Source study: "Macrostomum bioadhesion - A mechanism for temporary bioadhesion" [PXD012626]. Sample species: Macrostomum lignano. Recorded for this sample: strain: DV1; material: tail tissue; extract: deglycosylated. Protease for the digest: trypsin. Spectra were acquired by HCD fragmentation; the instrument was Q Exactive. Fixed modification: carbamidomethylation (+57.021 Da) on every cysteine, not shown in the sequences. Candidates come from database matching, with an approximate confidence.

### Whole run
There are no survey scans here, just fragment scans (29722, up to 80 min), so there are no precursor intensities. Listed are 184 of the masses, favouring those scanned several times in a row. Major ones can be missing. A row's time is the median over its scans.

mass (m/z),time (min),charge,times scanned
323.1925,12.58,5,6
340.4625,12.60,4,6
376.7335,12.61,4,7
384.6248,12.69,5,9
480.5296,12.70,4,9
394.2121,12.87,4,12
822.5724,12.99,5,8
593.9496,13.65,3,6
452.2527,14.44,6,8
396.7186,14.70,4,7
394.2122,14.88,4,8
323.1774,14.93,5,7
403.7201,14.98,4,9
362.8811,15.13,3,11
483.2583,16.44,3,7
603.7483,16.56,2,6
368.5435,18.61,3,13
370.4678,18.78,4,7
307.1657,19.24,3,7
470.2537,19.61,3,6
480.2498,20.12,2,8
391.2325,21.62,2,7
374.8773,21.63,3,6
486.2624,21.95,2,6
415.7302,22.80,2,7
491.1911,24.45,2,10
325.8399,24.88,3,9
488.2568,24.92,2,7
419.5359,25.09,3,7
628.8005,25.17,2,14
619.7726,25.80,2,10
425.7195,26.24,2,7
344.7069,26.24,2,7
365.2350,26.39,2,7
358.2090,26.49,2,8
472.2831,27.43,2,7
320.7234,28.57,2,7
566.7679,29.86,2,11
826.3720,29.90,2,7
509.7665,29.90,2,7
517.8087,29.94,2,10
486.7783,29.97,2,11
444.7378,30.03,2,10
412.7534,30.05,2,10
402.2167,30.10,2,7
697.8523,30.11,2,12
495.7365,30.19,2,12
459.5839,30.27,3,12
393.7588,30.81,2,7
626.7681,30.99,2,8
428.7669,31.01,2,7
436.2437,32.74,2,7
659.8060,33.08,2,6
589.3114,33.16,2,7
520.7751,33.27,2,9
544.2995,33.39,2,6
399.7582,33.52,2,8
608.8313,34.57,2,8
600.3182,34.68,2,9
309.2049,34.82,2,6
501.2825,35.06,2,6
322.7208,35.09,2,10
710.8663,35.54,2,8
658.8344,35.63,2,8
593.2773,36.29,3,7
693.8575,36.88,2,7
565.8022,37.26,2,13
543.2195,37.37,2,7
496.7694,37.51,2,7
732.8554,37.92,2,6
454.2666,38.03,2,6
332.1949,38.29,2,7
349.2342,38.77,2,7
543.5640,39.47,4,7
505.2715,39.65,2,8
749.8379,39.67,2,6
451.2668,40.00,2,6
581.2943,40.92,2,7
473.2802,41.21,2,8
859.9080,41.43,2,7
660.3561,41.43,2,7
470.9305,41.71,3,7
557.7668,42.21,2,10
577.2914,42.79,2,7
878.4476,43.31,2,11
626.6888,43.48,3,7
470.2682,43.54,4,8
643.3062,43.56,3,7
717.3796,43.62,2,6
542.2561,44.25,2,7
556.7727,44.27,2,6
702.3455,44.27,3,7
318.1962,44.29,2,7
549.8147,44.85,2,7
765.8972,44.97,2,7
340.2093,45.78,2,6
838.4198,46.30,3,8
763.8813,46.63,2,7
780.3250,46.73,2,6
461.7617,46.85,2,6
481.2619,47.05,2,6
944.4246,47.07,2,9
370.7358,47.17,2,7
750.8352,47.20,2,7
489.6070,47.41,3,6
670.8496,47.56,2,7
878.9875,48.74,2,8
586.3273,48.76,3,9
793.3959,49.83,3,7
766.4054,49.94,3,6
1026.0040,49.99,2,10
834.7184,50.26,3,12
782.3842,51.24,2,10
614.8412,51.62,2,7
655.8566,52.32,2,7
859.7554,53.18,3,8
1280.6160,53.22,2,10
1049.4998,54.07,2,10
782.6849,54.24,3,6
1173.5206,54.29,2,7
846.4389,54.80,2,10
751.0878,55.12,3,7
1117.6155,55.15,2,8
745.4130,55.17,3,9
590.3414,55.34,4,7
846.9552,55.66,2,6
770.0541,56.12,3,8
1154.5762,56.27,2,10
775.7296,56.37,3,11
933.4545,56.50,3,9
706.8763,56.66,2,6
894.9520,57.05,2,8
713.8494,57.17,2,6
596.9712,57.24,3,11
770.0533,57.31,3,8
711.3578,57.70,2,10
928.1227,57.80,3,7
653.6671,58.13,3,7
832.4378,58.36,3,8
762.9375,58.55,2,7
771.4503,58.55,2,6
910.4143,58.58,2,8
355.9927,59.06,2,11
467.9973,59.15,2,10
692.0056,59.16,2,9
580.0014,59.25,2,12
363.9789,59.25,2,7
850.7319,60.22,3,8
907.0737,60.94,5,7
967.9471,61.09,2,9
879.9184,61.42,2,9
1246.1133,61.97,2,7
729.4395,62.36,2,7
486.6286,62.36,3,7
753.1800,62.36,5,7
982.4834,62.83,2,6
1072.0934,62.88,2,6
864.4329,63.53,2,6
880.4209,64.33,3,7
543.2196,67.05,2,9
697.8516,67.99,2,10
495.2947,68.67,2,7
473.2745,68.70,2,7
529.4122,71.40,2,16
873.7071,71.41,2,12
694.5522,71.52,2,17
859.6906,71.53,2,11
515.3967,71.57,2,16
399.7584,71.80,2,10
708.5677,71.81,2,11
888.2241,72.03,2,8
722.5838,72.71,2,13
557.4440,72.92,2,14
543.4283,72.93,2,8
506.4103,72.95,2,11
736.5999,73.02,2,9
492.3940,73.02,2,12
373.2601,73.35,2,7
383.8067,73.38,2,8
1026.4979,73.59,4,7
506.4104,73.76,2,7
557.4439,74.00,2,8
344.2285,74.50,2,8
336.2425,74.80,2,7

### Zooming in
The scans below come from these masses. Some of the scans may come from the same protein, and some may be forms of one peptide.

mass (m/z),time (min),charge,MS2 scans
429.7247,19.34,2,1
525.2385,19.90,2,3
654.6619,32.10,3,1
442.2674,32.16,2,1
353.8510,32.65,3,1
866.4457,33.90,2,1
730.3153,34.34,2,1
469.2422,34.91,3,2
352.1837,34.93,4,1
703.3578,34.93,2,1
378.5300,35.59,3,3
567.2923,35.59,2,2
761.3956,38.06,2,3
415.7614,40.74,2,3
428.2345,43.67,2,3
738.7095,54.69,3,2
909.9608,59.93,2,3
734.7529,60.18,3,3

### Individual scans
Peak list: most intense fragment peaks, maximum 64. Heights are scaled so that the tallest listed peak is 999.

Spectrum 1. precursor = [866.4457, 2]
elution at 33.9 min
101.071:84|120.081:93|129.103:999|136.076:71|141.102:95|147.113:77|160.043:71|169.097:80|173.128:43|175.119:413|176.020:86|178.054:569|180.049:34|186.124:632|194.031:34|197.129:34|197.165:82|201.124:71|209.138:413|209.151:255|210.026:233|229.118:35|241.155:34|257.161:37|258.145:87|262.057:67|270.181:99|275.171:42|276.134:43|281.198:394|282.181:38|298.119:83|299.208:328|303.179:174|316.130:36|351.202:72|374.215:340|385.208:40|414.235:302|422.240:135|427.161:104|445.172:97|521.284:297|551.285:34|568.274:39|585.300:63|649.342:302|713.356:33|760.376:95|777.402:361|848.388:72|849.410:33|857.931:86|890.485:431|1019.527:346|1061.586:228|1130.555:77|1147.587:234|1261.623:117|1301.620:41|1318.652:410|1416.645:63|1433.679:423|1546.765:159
Rank 1: GKLDGNQELQQFAQR
Chance of being right: 99%
Source protein: isocitrate dehydrogenase (NADP(+)) (A0A1I8IEN0)
Peak assignments: Q immonium (101.071), F immonium (120.081), b2-NH3 (169.097), y1 (175.119), b2 (186.124), internal LD-CO (201.124), internal LD (229.118), internal QF (276.134), b3-H2O (281.198), b3-NH3 (282.181), b3 (299.208), y2 (303.179), y3 (374.215), b4 (414.235), y4 (521.284), b6-NH3 (568.274), b6 (585.300), y5 (649.342), b7 (713.356), y6-NH3 (760.376), y6 (777.402), prec-NH3++ (857.931), y7 (890.485), y8 (1019.527), y9-NH3 (1130.555), y9 (1147.587), y10 (1261.623), y11-NH3 (1301.620), y11 (1318.652), y12-NH3 (1416.645), y12 (1433.679), y13 (1546.765)

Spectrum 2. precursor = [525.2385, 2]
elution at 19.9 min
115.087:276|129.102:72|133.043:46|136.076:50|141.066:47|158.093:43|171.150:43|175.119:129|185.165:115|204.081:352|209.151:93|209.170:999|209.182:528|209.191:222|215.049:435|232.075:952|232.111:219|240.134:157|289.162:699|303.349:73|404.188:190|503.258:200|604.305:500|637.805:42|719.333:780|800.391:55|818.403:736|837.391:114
Rank 1: ACVDTVDGGR
Chance of being right: 99%
Source protein: isocitrate dehydrogenase (NADP(+)) (A0A1I8IEN0)
Peak assignments: C(cam) immonium (133.043), y1-NH3 (158.093), y1 (175.119), a2 (204.081), b2 (232.075), y3 (289.162), y4 (404.188), y5 (503.258), y6 (604.305), y7 (719.333), y8-H2O (800.391), y8 (818.403)

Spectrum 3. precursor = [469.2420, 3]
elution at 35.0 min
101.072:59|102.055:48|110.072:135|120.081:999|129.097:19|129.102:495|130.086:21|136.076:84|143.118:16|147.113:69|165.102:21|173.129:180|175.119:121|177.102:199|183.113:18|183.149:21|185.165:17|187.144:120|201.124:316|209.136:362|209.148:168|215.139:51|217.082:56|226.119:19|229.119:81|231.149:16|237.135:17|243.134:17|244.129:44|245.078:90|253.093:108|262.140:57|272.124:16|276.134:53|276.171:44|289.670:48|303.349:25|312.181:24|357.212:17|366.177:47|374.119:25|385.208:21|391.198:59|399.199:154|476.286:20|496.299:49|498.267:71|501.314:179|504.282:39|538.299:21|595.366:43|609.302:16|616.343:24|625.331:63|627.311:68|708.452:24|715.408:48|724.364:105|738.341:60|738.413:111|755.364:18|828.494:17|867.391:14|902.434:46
Rank 1: FKDIFQEVHDK
Chance of being right: 99%
Source protein: isocitrate dehydrogenase (NADP(+)) (A0A1I8IEN0)
Peak assignments: Q immonium (101.072), E immonium (102.055), H immonium (110.072), F immonium (120.081), y1-H2O (129.102), y1-NH3 (130.086), y1 (147.113), y2-H2O (244.129), y2 (262.140), b2 (276.171), internal KDI (357.212), internal EVH (366.177), b3 (391.198), y3 (399.199), a4 (476.286), y4 (498.267), b4 (504.282), y5-H2O (609.302), y5 (627.311), y6-NH3 (738.341), y6 (755.364), y7 (902.434)

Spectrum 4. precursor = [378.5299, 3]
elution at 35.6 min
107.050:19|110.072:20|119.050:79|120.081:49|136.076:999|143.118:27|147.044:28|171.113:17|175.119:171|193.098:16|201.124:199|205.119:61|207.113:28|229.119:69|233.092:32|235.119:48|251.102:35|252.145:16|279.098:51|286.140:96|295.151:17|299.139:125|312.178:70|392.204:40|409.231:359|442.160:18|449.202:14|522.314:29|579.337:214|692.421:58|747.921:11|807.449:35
Rank 1: YYDLGLPHR
Chance of being right: 99%
Source protein: isocitrate dehydrogenase (NADP(+)) (A0A1I8IEN0)
Peak assignments: H immonium (110.072), Y immonium (136.076), internal LG-CO (143.118), internal LG (171.113), y1 (175.119), internal DL-CO (201.124), y3++ (205.119), internal DL (229.119), internal PH (235.119), internal YD-CO (251.102), internal YD (279.098), internal DLG (286.140), y2-NH3 (295.151), a2 (299.139), y2 (312.178), y3-NH3 (392.204), y3 (409.231), b3 (442.160), internal YDLG (449.202), y4 (522.314), y5 (579.337), y6 (692.421), y7 (807.449)

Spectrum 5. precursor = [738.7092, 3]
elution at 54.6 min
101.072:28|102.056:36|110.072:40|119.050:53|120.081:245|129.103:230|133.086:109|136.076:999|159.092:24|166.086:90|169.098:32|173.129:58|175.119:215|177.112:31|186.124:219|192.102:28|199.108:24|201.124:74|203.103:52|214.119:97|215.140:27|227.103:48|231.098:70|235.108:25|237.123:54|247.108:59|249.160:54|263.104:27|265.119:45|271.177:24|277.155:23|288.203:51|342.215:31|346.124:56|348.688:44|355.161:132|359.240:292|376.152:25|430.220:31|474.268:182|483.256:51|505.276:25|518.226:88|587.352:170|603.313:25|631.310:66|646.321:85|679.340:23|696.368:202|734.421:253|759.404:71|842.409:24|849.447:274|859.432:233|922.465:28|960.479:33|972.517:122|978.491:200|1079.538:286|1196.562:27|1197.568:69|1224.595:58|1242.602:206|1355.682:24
Rank 1: NVKPEQYLYTEDFLDAIR
Chance of being right: 99%
Source protein: isocitrate dehydrogenase (NADP(+)) (A0A1I8IEN0)
Peak assignments: Q immonium (101.072), E immonium (102.056), F immonium (120.081), Y immonium (136.076), y1 (175.119), a2 (186.124), internal PE-CO (199.108), internal TE-CO (203.103), b2 (214.119), internal PE (227.103), internal TE (231.098), internal DF-CO (235.108), internal YT-CO (237.123), internal YT-H2O (247.108), internal YL-CO (249.160), internal DF (263.104), internal YT (265.119), y2-NH3 (271.177), internal YL (277.155), y2 (288.203), b3 (342.215), internal TED (346.124), b6++ (348.688), internal PEQ (355.161), y3 (359.240), b7++ (430.220), y4 (474.268), internal KPEQ (483.256), internal PEQY (518.226), y5 (587.352), internal PEQYL (631.310), b6-NH3 (679.340), b6 (696.368), y6 (734.421), b7-NH3 (842.409), y7 (849.447), b7 (859.432), y8-H2O (960.479), b8 (972.517), y8 (978.491), y9 (1079.538), y10-H2O (1224.595), y10 (1242.602), y11 (1355.682)

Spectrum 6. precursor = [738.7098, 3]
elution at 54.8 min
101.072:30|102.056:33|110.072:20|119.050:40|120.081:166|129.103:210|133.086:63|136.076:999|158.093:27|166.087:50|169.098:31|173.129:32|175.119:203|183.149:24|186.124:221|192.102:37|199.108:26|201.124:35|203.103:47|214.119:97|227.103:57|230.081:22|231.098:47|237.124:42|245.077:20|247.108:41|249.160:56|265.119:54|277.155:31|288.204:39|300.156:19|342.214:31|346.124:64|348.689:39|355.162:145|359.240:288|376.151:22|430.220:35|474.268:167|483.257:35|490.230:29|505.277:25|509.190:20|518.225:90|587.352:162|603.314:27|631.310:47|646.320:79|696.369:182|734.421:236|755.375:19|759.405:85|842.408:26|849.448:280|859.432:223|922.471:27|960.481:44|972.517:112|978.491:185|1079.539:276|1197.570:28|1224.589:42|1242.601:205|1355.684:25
Same precursor as scan 5 and at about the same time. Recurring here: scan 5's y4, y5, y6, y7, y8, y9, y10 and y11.
Rank 1: NVKPEQYLYTEDFLDAIR
Chance of being right: 99%
Source protein: isocitrate dehydrogenase (NADP(+)) (A0A1I8IEN0)
Peak assignments: Q immonium (101.072), E immonium (102.056), F immonium (120.081), Y immonium (136.076), y1-NH3 (158.093), y1 (175.119), a2 (186.124), internal PE-CO (199.108), internal TE-CO (203.103), b2 (214.119), internal PE (227.103), internal TE (231.098), internal YT-CO (237.124), internal ED (245.077), internal YT-H2O (247.108), internal YL-CO (249.160), internal YT (265.119), internal YL (277.155), y2 (288.204), internal LDA (300.156), b3 (342.214), internal TED (346.124), b6++ (348.689), internal PEQ (355.162), y3 (359.240), b7++ (430.220), y4 (474.268), internal KPEQ (483.257), internal YTED (509.190), internal PEQY (518.225), y5 (587.352), internal PEQYL (631.310), b6 (696.369), y6 (734.421), b7-NH3 (842.408), y7 (849.448), b7 (859.432), y8-H2O (960.481), b8 (972.517), y8 (978.491), y9 (1079.539), y10-H2O (1224.589), y10 (1242.601), y11 (1355.684)

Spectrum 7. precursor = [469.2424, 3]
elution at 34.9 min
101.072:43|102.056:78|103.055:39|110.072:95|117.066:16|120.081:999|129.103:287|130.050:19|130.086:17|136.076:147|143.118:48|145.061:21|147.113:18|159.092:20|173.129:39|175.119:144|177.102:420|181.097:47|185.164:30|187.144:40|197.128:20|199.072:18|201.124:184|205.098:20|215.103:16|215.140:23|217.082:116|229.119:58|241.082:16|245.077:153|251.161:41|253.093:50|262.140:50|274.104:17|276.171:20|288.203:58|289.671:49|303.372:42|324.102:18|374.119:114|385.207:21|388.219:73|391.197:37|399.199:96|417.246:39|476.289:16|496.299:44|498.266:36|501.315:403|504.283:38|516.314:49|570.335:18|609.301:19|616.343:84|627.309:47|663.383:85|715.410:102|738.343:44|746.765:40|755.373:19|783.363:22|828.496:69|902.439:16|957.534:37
Same precursor as scan 3 and at about the same time. The peaks in common include that scan's b4, y1, y2, y3, y4, y5, y6 and y7.
Rank 1: FKDIFQEVHDK
Chance of being right: 99%
Source protein: isocitrate dehydrogenase (NADP(+)) (A0A1I8IEN0)
Peak assignments: Q immonium (101.072), E immonium (102.056), H immonium (110.072), F immonium (120.081), y1-H2O (129.103), y1-NH3 (130.086), y1 (147.113), y2 (262.140), b2 (276.171), b3 (391.197), y3 (399.199), a4 (476.289), y4 (498.266), b4 (504.283), y5-H2O (609.301), y5 (627.309), y6-NH3 (738.343), y6 (755.373), y7 (902.439)

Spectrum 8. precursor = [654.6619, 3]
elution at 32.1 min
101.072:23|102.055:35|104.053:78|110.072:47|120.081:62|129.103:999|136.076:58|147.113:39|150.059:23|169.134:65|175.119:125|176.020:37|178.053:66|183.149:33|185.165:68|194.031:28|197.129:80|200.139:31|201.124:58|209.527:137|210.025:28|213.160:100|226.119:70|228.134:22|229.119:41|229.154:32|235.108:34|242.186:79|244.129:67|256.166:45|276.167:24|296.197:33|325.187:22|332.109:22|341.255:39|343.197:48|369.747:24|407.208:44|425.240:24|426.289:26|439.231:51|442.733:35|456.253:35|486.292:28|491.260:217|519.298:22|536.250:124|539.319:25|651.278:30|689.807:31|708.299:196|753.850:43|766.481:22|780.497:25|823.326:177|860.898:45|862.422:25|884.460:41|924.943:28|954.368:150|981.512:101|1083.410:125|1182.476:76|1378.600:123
Rank 1: IKVDKPVVEMDGDEMTR
Chance of being right: 99%
Source protein: isocitrate dehydrogenase (NADP(+)) (A0A1I8IEN0)
Peak assignments: E immonium (102.055), M immonium (104.053), y1 (175.119), b2 (242.186), y2 (276.167), internal PVV (296.197), b3 (341.255), internal KVD (343.197), y3 (407.208), internal PVVE (425.240), y4 (536.250), y5 (651.278), y12++ (689.807), y6 (708.299), y13++ (753.850), b7 (780.497), y7 (823.326), y15++ (860.898), y16++ (924.943), y8 (954.368), y9 (1083.410), y10 (1182.476), y12 (1378.600)

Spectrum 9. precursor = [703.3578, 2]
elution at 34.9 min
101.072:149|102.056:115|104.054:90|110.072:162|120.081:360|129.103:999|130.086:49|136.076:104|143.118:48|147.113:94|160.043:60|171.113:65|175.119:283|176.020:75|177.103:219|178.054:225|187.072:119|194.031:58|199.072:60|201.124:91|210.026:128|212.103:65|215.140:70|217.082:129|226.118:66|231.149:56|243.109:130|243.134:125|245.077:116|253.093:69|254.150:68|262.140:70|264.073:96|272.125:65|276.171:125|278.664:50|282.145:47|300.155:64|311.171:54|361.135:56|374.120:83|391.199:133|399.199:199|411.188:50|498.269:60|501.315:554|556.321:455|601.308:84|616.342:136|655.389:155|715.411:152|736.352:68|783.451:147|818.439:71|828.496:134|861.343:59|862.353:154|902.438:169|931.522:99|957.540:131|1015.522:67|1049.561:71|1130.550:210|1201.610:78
The same neutral mass as scan 3, at another charge and at about the same time. The peaks in common include that scan's b2, b3, y1, y2, y3, y4 and y7.
Rank 1: FKDIFQEVHDK
Chance of being right: 99%
Source protein: isocitrate dehydrogenase (NADP(+)) (A0A1I8IEN0)
Peak assignments: Q immonium (101.072), E immonium (102.056), H immonium (110.072), F immonium (120.081), y1-H2O (129.103), y1-NH3 (130.086), y1 (147.113), y2 (262.140), b2 (276.171), b3 (391.199), y3 (399.199), y4 (498.269), y7 (902.438), y8 (1015.522), y9 (1130.550)
Probably mixed in: KYEDISPSSANMQVPNVAR (3+, m/z 702.68): y1 (175.119), y5 (556.321), y6 (655.389), b6 (736.352), y7 (783.451)

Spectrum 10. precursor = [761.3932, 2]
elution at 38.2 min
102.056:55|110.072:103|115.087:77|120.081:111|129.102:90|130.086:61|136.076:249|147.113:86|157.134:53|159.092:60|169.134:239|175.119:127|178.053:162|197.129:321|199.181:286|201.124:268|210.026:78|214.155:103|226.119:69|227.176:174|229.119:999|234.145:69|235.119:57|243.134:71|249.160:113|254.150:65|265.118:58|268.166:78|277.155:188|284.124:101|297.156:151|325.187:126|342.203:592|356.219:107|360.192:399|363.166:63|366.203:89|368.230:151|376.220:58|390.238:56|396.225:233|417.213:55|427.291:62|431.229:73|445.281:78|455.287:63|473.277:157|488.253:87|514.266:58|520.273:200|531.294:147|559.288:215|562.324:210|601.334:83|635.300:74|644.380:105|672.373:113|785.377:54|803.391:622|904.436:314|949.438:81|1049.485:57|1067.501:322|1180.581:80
Rank 1: VELLYTPADGSAASK
Chance of being right: 99%
Source protein: isocitrate dehydrogenase (NADP(+)) (A0A1I8IEN0)
Peak assignments: E immonium (102.056), y1-H2O (129.102), y1-NH3 (130.086), Y immonium (136.076), y1 (147.113), internal LL-CO (199.181), a2 (201.124), internal LL (227.176), b2 (229.119), y2 (234.145), internal EL (243.134), internal LY-CO (249.160), internal YT (265.118), internal LY (277.155), internal PAD (284.124), b3 (342.203), internal ELL (356.219), y4 (376.220), internal LLY (390.238), a4 (427.291), b4 (455.287), y6 (520.273), y7 (635.300), y9-H2O (785.377), y9 (803.391), y10 (904.436), y11-H2O (1049.485), y11 (1067.501), y12 (1180.581)

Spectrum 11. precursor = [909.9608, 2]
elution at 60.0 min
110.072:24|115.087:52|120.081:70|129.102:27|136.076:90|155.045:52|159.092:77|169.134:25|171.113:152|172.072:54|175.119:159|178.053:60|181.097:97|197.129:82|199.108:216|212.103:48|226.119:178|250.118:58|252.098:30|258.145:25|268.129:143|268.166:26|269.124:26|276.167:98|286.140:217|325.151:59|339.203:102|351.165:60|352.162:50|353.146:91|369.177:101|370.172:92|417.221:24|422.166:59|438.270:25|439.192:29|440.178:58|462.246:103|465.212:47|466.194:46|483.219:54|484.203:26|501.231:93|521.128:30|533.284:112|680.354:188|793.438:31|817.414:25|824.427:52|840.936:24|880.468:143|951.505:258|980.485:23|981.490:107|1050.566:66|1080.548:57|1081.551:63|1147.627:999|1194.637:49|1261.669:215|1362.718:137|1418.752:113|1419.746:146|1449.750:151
Rank 1: GNPTSTNPVASIFAWTR
Chance of being right: 99%
Source protein: isocitrate dehydrogenase (NADP(+)) (A0A1I8IEN0)
Peak assignments: F immonium (120.081), b2-NH3 (155.045), W immonium (159.092), internal PV-CO (169.134), internal VA (171.113), b2 (172.072), y1 (175.119), internal PT-H2O (181.097), internal PV (197.129), internal PT (199.108), internal NP (212.103), b3-NH3 (252.098), internal VAS (258.145), internal PTS-H2O (268.129), internal PVA (268.166), b3 (269.124), y2 (276.167), internal PTS (286.140), b4-H2O (352.162), b4-NH3 (353.146), b4 (370.172), b5-H2O (439.192), b5-NH3 (440.178), y3 (462.246), internal PTSTN (501.231), y4 (533.284), y5 (680.354), y6 (793.438), y15++ (824.427), y7 (880.468), y8 (951.505), y9 (1050.566), y10 (1147.627), y11 (1261.669), y12 (1362.718), y13 (1449.750)

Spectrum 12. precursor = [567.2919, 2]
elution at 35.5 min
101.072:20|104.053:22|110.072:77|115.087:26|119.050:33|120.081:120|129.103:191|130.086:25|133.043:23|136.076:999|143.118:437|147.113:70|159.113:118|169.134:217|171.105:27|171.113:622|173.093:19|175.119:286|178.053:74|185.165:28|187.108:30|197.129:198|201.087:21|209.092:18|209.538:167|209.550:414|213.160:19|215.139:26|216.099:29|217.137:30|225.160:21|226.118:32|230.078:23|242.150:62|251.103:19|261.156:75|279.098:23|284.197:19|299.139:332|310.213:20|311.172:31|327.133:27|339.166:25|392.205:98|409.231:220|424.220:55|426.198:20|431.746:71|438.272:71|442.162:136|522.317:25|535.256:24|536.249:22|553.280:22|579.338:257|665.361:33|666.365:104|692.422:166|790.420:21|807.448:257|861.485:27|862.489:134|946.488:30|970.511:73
The same neutral mass as scan 4, at another charge and at about the same time. The peaks in common include that scan's b3, y1, y3, y4, y5, y6 and y7.
Rank 1: YYDLGLPHR
Chance of being right: 99%
Source protein: isocitrate dehydrogenase (NADP(+)) (A0A1I8IEN0)
Peak assignments: H immonium (110.072), Y immonium (136.076), internal LG-CO (143.118), internal LG (171.113), y1 (175.119), internal YD-CO (251.103), internal YD (279.098), internal LGL (284.197), a2 (299.139), b2 (327.133), y3-NH3 (392.205), y3 (409.231), b3 (442.162), y4 (522.317), y5 (579.338), y6 (692.422), y7-NH3 (790.420), y7 (807.448), y8 (970.511)

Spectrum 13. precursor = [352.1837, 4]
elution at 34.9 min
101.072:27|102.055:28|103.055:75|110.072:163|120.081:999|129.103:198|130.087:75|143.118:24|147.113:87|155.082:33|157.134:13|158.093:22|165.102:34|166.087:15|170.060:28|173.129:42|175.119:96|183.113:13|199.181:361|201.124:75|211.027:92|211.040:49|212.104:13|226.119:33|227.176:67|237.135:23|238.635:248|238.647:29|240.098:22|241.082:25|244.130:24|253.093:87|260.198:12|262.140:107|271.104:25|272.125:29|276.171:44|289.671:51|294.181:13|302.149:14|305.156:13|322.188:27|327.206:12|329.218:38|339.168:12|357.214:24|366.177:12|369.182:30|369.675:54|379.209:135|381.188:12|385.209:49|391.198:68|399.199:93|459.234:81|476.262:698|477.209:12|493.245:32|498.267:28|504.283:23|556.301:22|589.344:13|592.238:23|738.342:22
The same neutral mass as scan 7, in a different charge state and at about the same time. Recurring here: scan 7's b2, b3, b4, y1, y2, y3 and y4.
Rank 1: FKDIFQEVHDK
Chance of being right: 99%
Source protein: isocitrate dehydrogenase (NADP(+)) (A0A1I8IEN0)
Peak assignments: Q immonium (101.072), E immonium (102.055), H immonium (110.072), F immonium (120.081), y1-H2O (129.103), y1-NH3 (130.087), y1 (147.113), y2-H2O (244.130), y2 (262.140), b2 (276.171), y5-H2O++ (305.156), internal KDI (357.214), internal EVH (366.177), y6-H2O++ (369.182), y6-NH3++ (369.675), y3-H2O (381.188), b3 (391.198), y3 (399.199), y4 (498.267), b4 (504.283), y6-NH3 (738.342)

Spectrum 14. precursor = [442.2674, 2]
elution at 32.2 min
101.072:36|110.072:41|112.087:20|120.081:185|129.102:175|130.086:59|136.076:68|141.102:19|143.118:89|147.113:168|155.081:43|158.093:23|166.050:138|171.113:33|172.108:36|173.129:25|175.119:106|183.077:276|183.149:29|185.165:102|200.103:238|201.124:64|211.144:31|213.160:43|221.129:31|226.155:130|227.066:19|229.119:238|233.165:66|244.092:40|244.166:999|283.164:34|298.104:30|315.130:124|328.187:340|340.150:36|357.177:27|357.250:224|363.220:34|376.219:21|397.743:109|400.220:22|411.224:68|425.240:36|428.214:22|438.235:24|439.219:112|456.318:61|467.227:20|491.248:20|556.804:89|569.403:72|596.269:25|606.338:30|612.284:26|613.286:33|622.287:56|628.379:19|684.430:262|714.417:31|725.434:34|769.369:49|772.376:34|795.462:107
Rank 1: AQDLVLPK
Chance of being right: 99%
Source protein: isocitrate dehydrogenase (NADP(+)) (A0A1I8IEN0)
Peak assignments: Q immonium (101.072), y1-H2O (129.102), y1-NH3 (130.086), y1 (147.113), a2 (172.108), b2-NH3 (183.077), internal LP-CO (183.149), internal LV-CO (185.165), b2 (200.103), internal DL-CO (201.124), internal LP (211.144), internal LV (213.160), y2-H2O (226.155), internal DL (229.119), internal QD (244.092), y2 (244.166), b3-NH3 (298.104), b3 (315.130), internal DLV (328.187), internal QDL (357.177), y3 (357.250), y7-H2O++ (397.743), a4 (400.220), b4 (428.214), y4 (456.318), y5 (569.403), y6 (684.430), y7-NH3 (795.462)

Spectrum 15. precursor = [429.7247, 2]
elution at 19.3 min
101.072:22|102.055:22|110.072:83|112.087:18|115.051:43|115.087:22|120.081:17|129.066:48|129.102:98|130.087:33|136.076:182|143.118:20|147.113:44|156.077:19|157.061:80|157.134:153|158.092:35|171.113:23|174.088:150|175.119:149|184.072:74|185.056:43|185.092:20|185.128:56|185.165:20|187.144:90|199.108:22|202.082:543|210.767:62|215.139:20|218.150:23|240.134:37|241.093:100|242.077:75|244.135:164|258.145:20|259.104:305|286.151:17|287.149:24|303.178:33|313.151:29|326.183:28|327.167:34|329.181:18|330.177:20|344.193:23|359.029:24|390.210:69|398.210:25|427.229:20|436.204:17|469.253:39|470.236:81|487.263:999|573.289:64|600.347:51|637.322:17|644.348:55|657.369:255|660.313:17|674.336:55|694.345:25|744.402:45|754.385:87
Rank 1: NSGLPSGAR
Chance of being right: 99%
Source protein: Dihydropteridine reductase (A0A1I8JGJ5)
Peak assignments: internal GA-CO (101.072), R-NH3 immonium (112.087), internal GA (129.066), internal GL-CO (143.118), y1-NH3 (158.092), internal GL (171.113), a2 (174.088), y1 (175.119), b2-H2O (184.072), b2-NH3 (185.056), internal PS (185.092), b2 (202.082), internal SGL-H2O (240.134), b3-H2O (241.093), b3-NH3 (242.077), y5++ (244.135), internal SGL (258.145), b3 (259.104), y3-NH3 (286.151), y3 (303.178), internal PSGA (313.151), y4 (390.210), y5-H2O (469.253), y5-NH3 (470.236), y5 (487.263), y6 (600.347), y7 (657.369), y8 (744.402)

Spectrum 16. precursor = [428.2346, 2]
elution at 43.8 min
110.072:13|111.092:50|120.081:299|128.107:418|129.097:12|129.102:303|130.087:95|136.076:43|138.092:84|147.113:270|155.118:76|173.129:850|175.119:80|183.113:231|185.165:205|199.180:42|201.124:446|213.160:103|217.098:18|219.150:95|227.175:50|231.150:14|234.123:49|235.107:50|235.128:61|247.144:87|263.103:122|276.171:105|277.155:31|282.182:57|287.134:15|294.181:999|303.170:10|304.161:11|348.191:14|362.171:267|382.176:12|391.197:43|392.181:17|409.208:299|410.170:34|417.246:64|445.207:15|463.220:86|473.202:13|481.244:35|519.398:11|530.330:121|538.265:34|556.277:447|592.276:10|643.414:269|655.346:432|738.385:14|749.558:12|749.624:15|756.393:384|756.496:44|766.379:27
Rank 1: VTVFDFK
Chance of being right: 99%
Source protein: isocitrate dehydrogenase (NADP(+)) (A0A1I8IEN0)
Peak assignments: F immonium (120.081), y1-H2O (129.102), y1-NH3 (130.087), y1 (147.113), a2 (173.129), b2-H2O (183.113), b2 (201.124), internal VF-CO (219.150), internal FD-CO (235.107), internal VF (247.144), internal FD (263.103), y2-H2O (276.171), y2-NH3 (277.155), b3-H2O (282.182), y2 (294.181), internal TVF (348.191), internal VFD (362.171), y3-H2O (391.197), y3-NH3 (392.181), y3 (409.208), internal FDF (410.170), internal TVFD (463.220), y4-H2O (538.265), y4 (556.277), y5 (655.346), y6-H2O (738.385), y6 (756.393)

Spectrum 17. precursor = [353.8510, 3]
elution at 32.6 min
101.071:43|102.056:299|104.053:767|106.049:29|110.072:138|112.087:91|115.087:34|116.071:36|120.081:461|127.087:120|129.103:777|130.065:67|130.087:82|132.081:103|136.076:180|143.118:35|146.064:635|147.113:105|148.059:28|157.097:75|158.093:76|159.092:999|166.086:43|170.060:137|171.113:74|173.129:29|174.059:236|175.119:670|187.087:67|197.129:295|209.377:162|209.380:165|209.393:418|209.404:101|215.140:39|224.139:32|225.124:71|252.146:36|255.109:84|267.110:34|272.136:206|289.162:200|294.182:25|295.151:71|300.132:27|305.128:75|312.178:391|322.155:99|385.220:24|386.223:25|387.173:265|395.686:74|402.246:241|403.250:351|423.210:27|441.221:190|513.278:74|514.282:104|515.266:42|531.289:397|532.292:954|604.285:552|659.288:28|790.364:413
Rank 1: LGVWYEHR
Chance of being right: 98%
Source protein: isocitrate dehydrogenase (NADP(+)) (A0A1I8IEN0)
Peak assignments: E immonium (102.056), H immonium (110.072), R-NH3 immonium (112.087), Y immonium (136.076), a2 (143.118), y1-NH3 (158.093), W immonium (159.092), b2 (171.113), y1 (175.119), y2-NH3 (295.151), y2 (312.178), y5-NH3++ (387.173), y5++ (395.686), y3-H2O (423.210), y3 (441.221), y4 (604.285), y5 (790.364)

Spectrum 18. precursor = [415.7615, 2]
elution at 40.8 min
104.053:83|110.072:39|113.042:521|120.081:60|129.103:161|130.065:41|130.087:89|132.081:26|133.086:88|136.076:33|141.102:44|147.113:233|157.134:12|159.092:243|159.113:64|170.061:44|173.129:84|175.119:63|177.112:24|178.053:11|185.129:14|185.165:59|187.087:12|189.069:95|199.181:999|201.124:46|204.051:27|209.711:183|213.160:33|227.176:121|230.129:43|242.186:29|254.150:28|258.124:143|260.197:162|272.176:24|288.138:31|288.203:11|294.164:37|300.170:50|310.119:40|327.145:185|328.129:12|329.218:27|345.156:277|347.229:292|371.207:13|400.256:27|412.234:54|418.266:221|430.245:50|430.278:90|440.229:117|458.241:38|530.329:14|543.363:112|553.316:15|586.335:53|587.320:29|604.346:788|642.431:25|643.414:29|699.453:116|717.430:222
Rank 1: IIWASIK
Chance of being right: 98%
Source protein: isocitrate dehydrogenase (NADP(+)) (A0A1I8IEN0)
Peak assignments: y1-H2O (129.103), y1-NH3 (130.087), y1 (147.113), W immonium (159.092), a2 (199.181), y4-NH3++ (201.124), b2 (227.176), internal WA-CO (230.129), y2-H2O (242.186), internal WA (258.124), y2 (260.197), internal IW-CO (272.176), y5-NH3++ (294.164), internal IW (300.170), internal WAS-H2O (327.145), y3-H2O (329.218), internal WAS (345.156), y3 (347.229), internal IWA (371.207), y4-H2O (400.256), y4 (418.266), internal IWAS (458.241), b5-H2O (553.316), y5-H2O (586.335), y5-NH3 (587.320), y5 (604.346), y6 (717.430)

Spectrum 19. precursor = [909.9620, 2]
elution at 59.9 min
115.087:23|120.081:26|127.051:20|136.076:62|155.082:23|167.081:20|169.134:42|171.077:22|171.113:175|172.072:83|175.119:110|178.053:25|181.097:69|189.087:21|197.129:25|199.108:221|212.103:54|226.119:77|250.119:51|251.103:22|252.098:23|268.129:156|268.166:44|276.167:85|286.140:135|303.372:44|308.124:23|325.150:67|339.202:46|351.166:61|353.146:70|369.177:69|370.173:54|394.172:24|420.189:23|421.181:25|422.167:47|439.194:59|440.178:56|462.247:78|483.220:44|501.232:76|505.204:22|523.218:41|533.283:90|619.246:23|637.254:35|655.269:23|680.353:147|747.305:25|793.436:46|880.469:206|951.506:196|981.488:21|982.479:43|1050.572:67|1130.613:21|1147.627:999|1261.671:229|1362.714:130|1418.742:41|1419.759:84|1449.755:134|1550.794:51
The same precursor as scan 11 and at about the same time. Recurring here: that scan's y6, y7, y8, y9, y10, y11, y12 and y13.
Rank 1: GNPTSTNPVASIFAWTR
Chance of being right: 99%
Source protein: isocitrate dehydrogenase (NADP(+)) (A0A1I8IEN0)
Peak assignments: F immonium (120.081), internal PV-CO (169.134), internal TS-H2O (171.077), internal VA (171.113), b2 (172.072), y1 (175.119), internal PT-H2O (181.097), internal TS (189.087), internal PV (197.129), internal PT (199.108), internal NP (212.103), b3-NH3 (252.098), internal PTS-H2O (268.129), internal PVA (268.166), y2 (276.167), internal PTS (286.140), b4-NH3 (353.146), b4 (370.173), b5-H2O (439.194), b5-NH3 (440.178), y3 (462.247), internal PTSTN (501.232), y4 (533.283), b7-NH3 (655.269), y5 (680.353), y6 (793.436), y7 (880.469), y8 (951.506), y9 (1050.572), y10 (1147.627), y11 (1261.671), y12 (1362.714), y13 (1449.755), y14 (1550.794)

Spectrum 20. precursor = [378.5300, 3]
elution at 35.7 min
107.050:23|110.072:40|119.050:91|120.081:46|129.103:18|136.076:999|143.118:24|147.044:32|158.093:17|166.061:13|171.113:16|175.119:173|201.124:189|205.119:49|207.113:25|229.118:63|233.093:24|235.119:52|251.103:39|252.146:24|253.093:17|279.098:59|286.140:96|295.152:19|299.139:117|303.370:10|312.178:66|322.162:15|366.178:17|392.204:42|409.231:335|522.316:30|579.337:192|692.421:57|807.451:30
Same precursor as scan 4 and at about the same time. Shared peaks include scan 4's y1, y2, y3, y3++, y4, y5, y6 and y7.
Rank 1: YYDLGLPHR
Chance of being right: 99%
Source protein: isocitrate dehydrogenase (NADP(+)) (A0A1I8IEN0)
Peak assignments: H immonium (110.072), Y immonium (136.076), internal LG-CO (143.118), y1-NH3 (158.093), internal LG (171.113), y1 (175.119), internal DL-CO (201.124), y3++ (205.119), internal DL (229.118), internal PH (235.119), internal YD-CO (251.103), internal YD (279.098), internal DLG (286.140), y2-NH3 (295.152), a2 (299.139), y2 (312.178), y3-NH3 (392.204), y3 (409.231), y4 (522.316), y5 (579.337), y6 (692.421), y7 (807.451)

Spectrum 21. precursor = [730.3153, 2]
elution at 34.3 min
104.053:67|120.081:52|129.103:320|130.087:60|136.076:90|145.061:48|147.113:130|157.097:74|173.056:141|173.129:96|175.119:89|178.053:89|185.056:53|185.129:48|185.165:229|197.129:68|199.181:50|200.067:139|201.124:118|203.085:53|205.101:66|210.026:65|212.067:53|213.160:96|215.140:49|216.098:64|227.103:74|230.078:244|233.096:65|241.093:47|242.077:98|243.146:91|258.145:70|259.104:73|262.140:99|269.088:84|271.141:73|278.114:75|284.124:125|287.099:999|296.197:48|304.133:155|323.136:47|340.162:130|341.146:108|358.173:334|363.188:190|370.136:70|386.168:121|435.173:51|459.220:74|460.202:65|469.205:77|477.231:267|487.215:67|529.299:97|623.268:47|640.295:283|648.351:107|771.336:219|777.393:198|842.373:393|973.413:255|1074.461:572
Rank 1: DGGGVTMAMYNTDK
Chance of being right: 99%
Source protein: isocitrate dehydrogenase (NADP(+)) (A0A1I8IEN0)
Peak assignments: M immonium (104.053), y1-H2O (129.103), y1-NH3 (130.087), Y immonium (136.076), a2 (145.061), y1 (147.113), internal GV (157.097), b2 (173.056), internal VT-CO (173.129), internal VT (201.124), internal MA (203.085), internal TM-CO (205.101), b3-H2O (212.067), internal NT (216.098), b3 (230.078), internal TM (233.096), internal GVT (258.145), a4 (259.104), y2 (262.140), b4-H2O (269.088), internal GGGV (271.141), internal YN (278.114), b4 (287.099), internal TMA (304.133), a5 (358.173), y3 (363.188), b5 (386.168), internal TMAM (435.173), y4-H2O (459.220), y4-NH3 (460.202), b6-H2O (469.205), y4 (477.231), b6 (487.215), y5-NH3 (623.268), y5 (640.295), y6 (771.336), y7 (842.373), y8 (973.413), y9 (1074.461)

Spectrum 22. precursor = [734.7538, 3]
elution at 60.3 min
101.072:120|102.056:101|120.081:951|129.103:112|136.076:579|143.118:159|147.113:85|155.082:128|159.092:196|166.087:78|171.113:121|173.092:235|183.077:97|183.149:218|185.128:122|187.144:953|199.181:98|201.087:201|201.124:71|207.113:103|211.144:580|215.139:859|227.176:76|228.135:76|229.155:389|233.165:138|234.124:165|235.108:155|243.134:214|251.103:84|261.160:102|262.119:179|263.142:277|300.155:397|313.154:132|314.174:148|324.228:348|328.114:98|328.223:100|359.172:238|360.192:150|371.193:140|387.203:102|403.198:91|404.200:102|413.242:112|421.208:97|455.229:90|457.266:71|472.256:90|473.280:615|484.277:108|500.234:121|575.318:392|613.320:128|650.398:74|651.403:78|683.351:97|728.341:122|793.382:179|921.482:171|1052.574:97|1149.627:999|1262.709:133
Rank 1: unidentified

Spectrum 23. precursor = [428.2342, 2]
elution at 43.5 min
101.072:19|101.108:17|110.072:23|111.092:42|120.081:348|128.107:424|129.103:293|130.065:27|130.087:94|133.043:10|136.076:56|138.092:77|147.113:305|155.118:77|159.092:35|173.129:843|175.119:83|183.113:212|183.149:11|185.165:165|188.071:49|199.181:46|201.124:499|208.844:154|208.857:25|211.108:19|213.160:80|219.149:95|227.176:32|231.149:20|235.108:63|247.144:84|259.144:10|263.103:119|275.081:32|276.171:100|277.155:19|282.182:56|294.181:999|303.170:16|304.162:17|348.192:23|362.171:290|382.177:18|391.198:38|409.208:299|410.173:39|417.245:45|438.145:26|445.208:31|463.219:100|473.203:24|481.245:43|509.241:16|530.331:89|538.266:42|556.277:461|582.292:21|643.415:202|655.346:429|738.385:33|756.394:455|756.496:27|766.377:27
The same precursor as scan 16 and at about the same time. Recurring here: scan 16's b2, y1, y2, y3, y4, y5 and y6.
Rank 1: VTVFDFK
Chance of being right: 99%
Source protein: isocitrate dehydrogenase (NADP(+)) (A0A1I8IEN0)
Peak assignments: K immonium (101.108), F immonium (120.081), y1-H2O (129.103), y1-NH3 (130.087), y1 (147.113), a2 (173.129), b2-H2O (183.113), b2 (201.124), internal VF-CO (219.149), internal FD-CO (235.108), internal VF (247.144), internal FD (263.103), y2-H2O (276.171), y2-NH3 (277.155), b3-H2O (282.182), y2 (294.181), internal TVF (348.192), internal VFD (362.171), y3-H2O (391.198), y3 (409.208), internal FDF (410.173), internal TVFD (463.219), internal VFDF (509.241), y4-H2O (538.266), y4 (556.277), y5 (655.346), y6-H2O (738.385), y6 (756.394)

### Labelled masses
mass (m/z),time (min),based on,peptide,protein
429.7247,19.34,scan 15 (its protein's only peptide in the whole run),NSGLPSGAR,Dihydropteridine reductase (A0A1I8JGJ5) (rests on one peptide)
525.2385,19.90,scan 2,ACVDTVDGGR,isocitrate dehydrogenase (NADP(+)) (A0A1I8IEN0)
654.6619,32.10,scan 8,IKVDKPVVEMDGDEMTR,isocitrate dehydrogenase (NADP(+)) (A0A1I8IEN0)
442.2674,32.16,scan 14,AQDLVLPK,isocitrate dehydrogenase (NADP(+)) (A0A1I8IEN0)
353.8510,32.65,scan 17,LGVWYEHR,isocitrate dehydrogenase (NADP(+)) (A0A1I8IEN0)
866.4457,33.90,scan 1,GKLDGNQELQQFAQR,isocitrate dehydrogenase (NADP(+)) (A0A1I8IEN0)
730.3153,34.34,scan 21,DGGGVTMAMYNTDK,isocitrate dehydrogenase (NADP(+)) (A0A1I8IEN0)
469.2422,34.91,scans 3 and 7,FKDIFQEVHDK,isocitrate dehydrogenase (NADP(+)) (A0A1I8IEN0)
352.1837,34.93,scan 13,FKDIFQEVHDK,isocitrate dehydrogenase (NADP(+)) (A0A1I8IEN0)
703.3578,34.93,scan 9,FKDIFQEVHDK,isocitrate dehydrogenase (NADP(+)) (A0A1I8IEN0)
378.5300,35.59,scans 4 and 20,YYDLGLPHR,isocitrate dehydrogenase (NADP(+)) (A0A1I8IEN0)
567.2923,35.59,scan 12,YYDLGLPHR,isocitrate dehydrogenase (NADP(+)) (A0A1I8IEN0)
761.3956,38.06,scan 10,VELLYTPADGSAASK,isocitrate dehydrogenase (NADP(+)) (A0A1I8IEN0)
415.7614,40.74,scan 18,IIWASIK,isocitrate dehydrogenase (NADP(+)) (A0A1I8IEN0)
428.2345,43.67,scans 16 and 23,VTVFDFK,isocitrate dehydrogenase (NADP(+)) (A0A1I8IEN0)
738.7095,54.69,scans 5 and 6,NVKPEQYLYTEDFLDAIR,isocitrate dehydrogenase (NADP(+)) (A0A1I8IEN0)
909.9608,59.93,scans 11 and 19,GNPTSTNPVASIFAWTR,isocitrate dehydrogenase (NADP(+)) (A0A1I8IEN0)
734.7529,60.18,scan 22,not assigned,-

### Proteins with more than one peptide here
- Scans 1, 2, 3, 4, 5, 6, 7, 8, 9, 10, 11, 12, 13, 14, 16, 17, 18, 19, 20, 21 and 23: 13 peptides of isocitrate dehydrogenase (NADP(+)) (A0A1I8IEN0). These scans cover residues 111-134, 148-156, 248-255, 259-294, 330-340, 349-356, 429-445, 451-465, 469-478 and 492-509 of its 832 residues.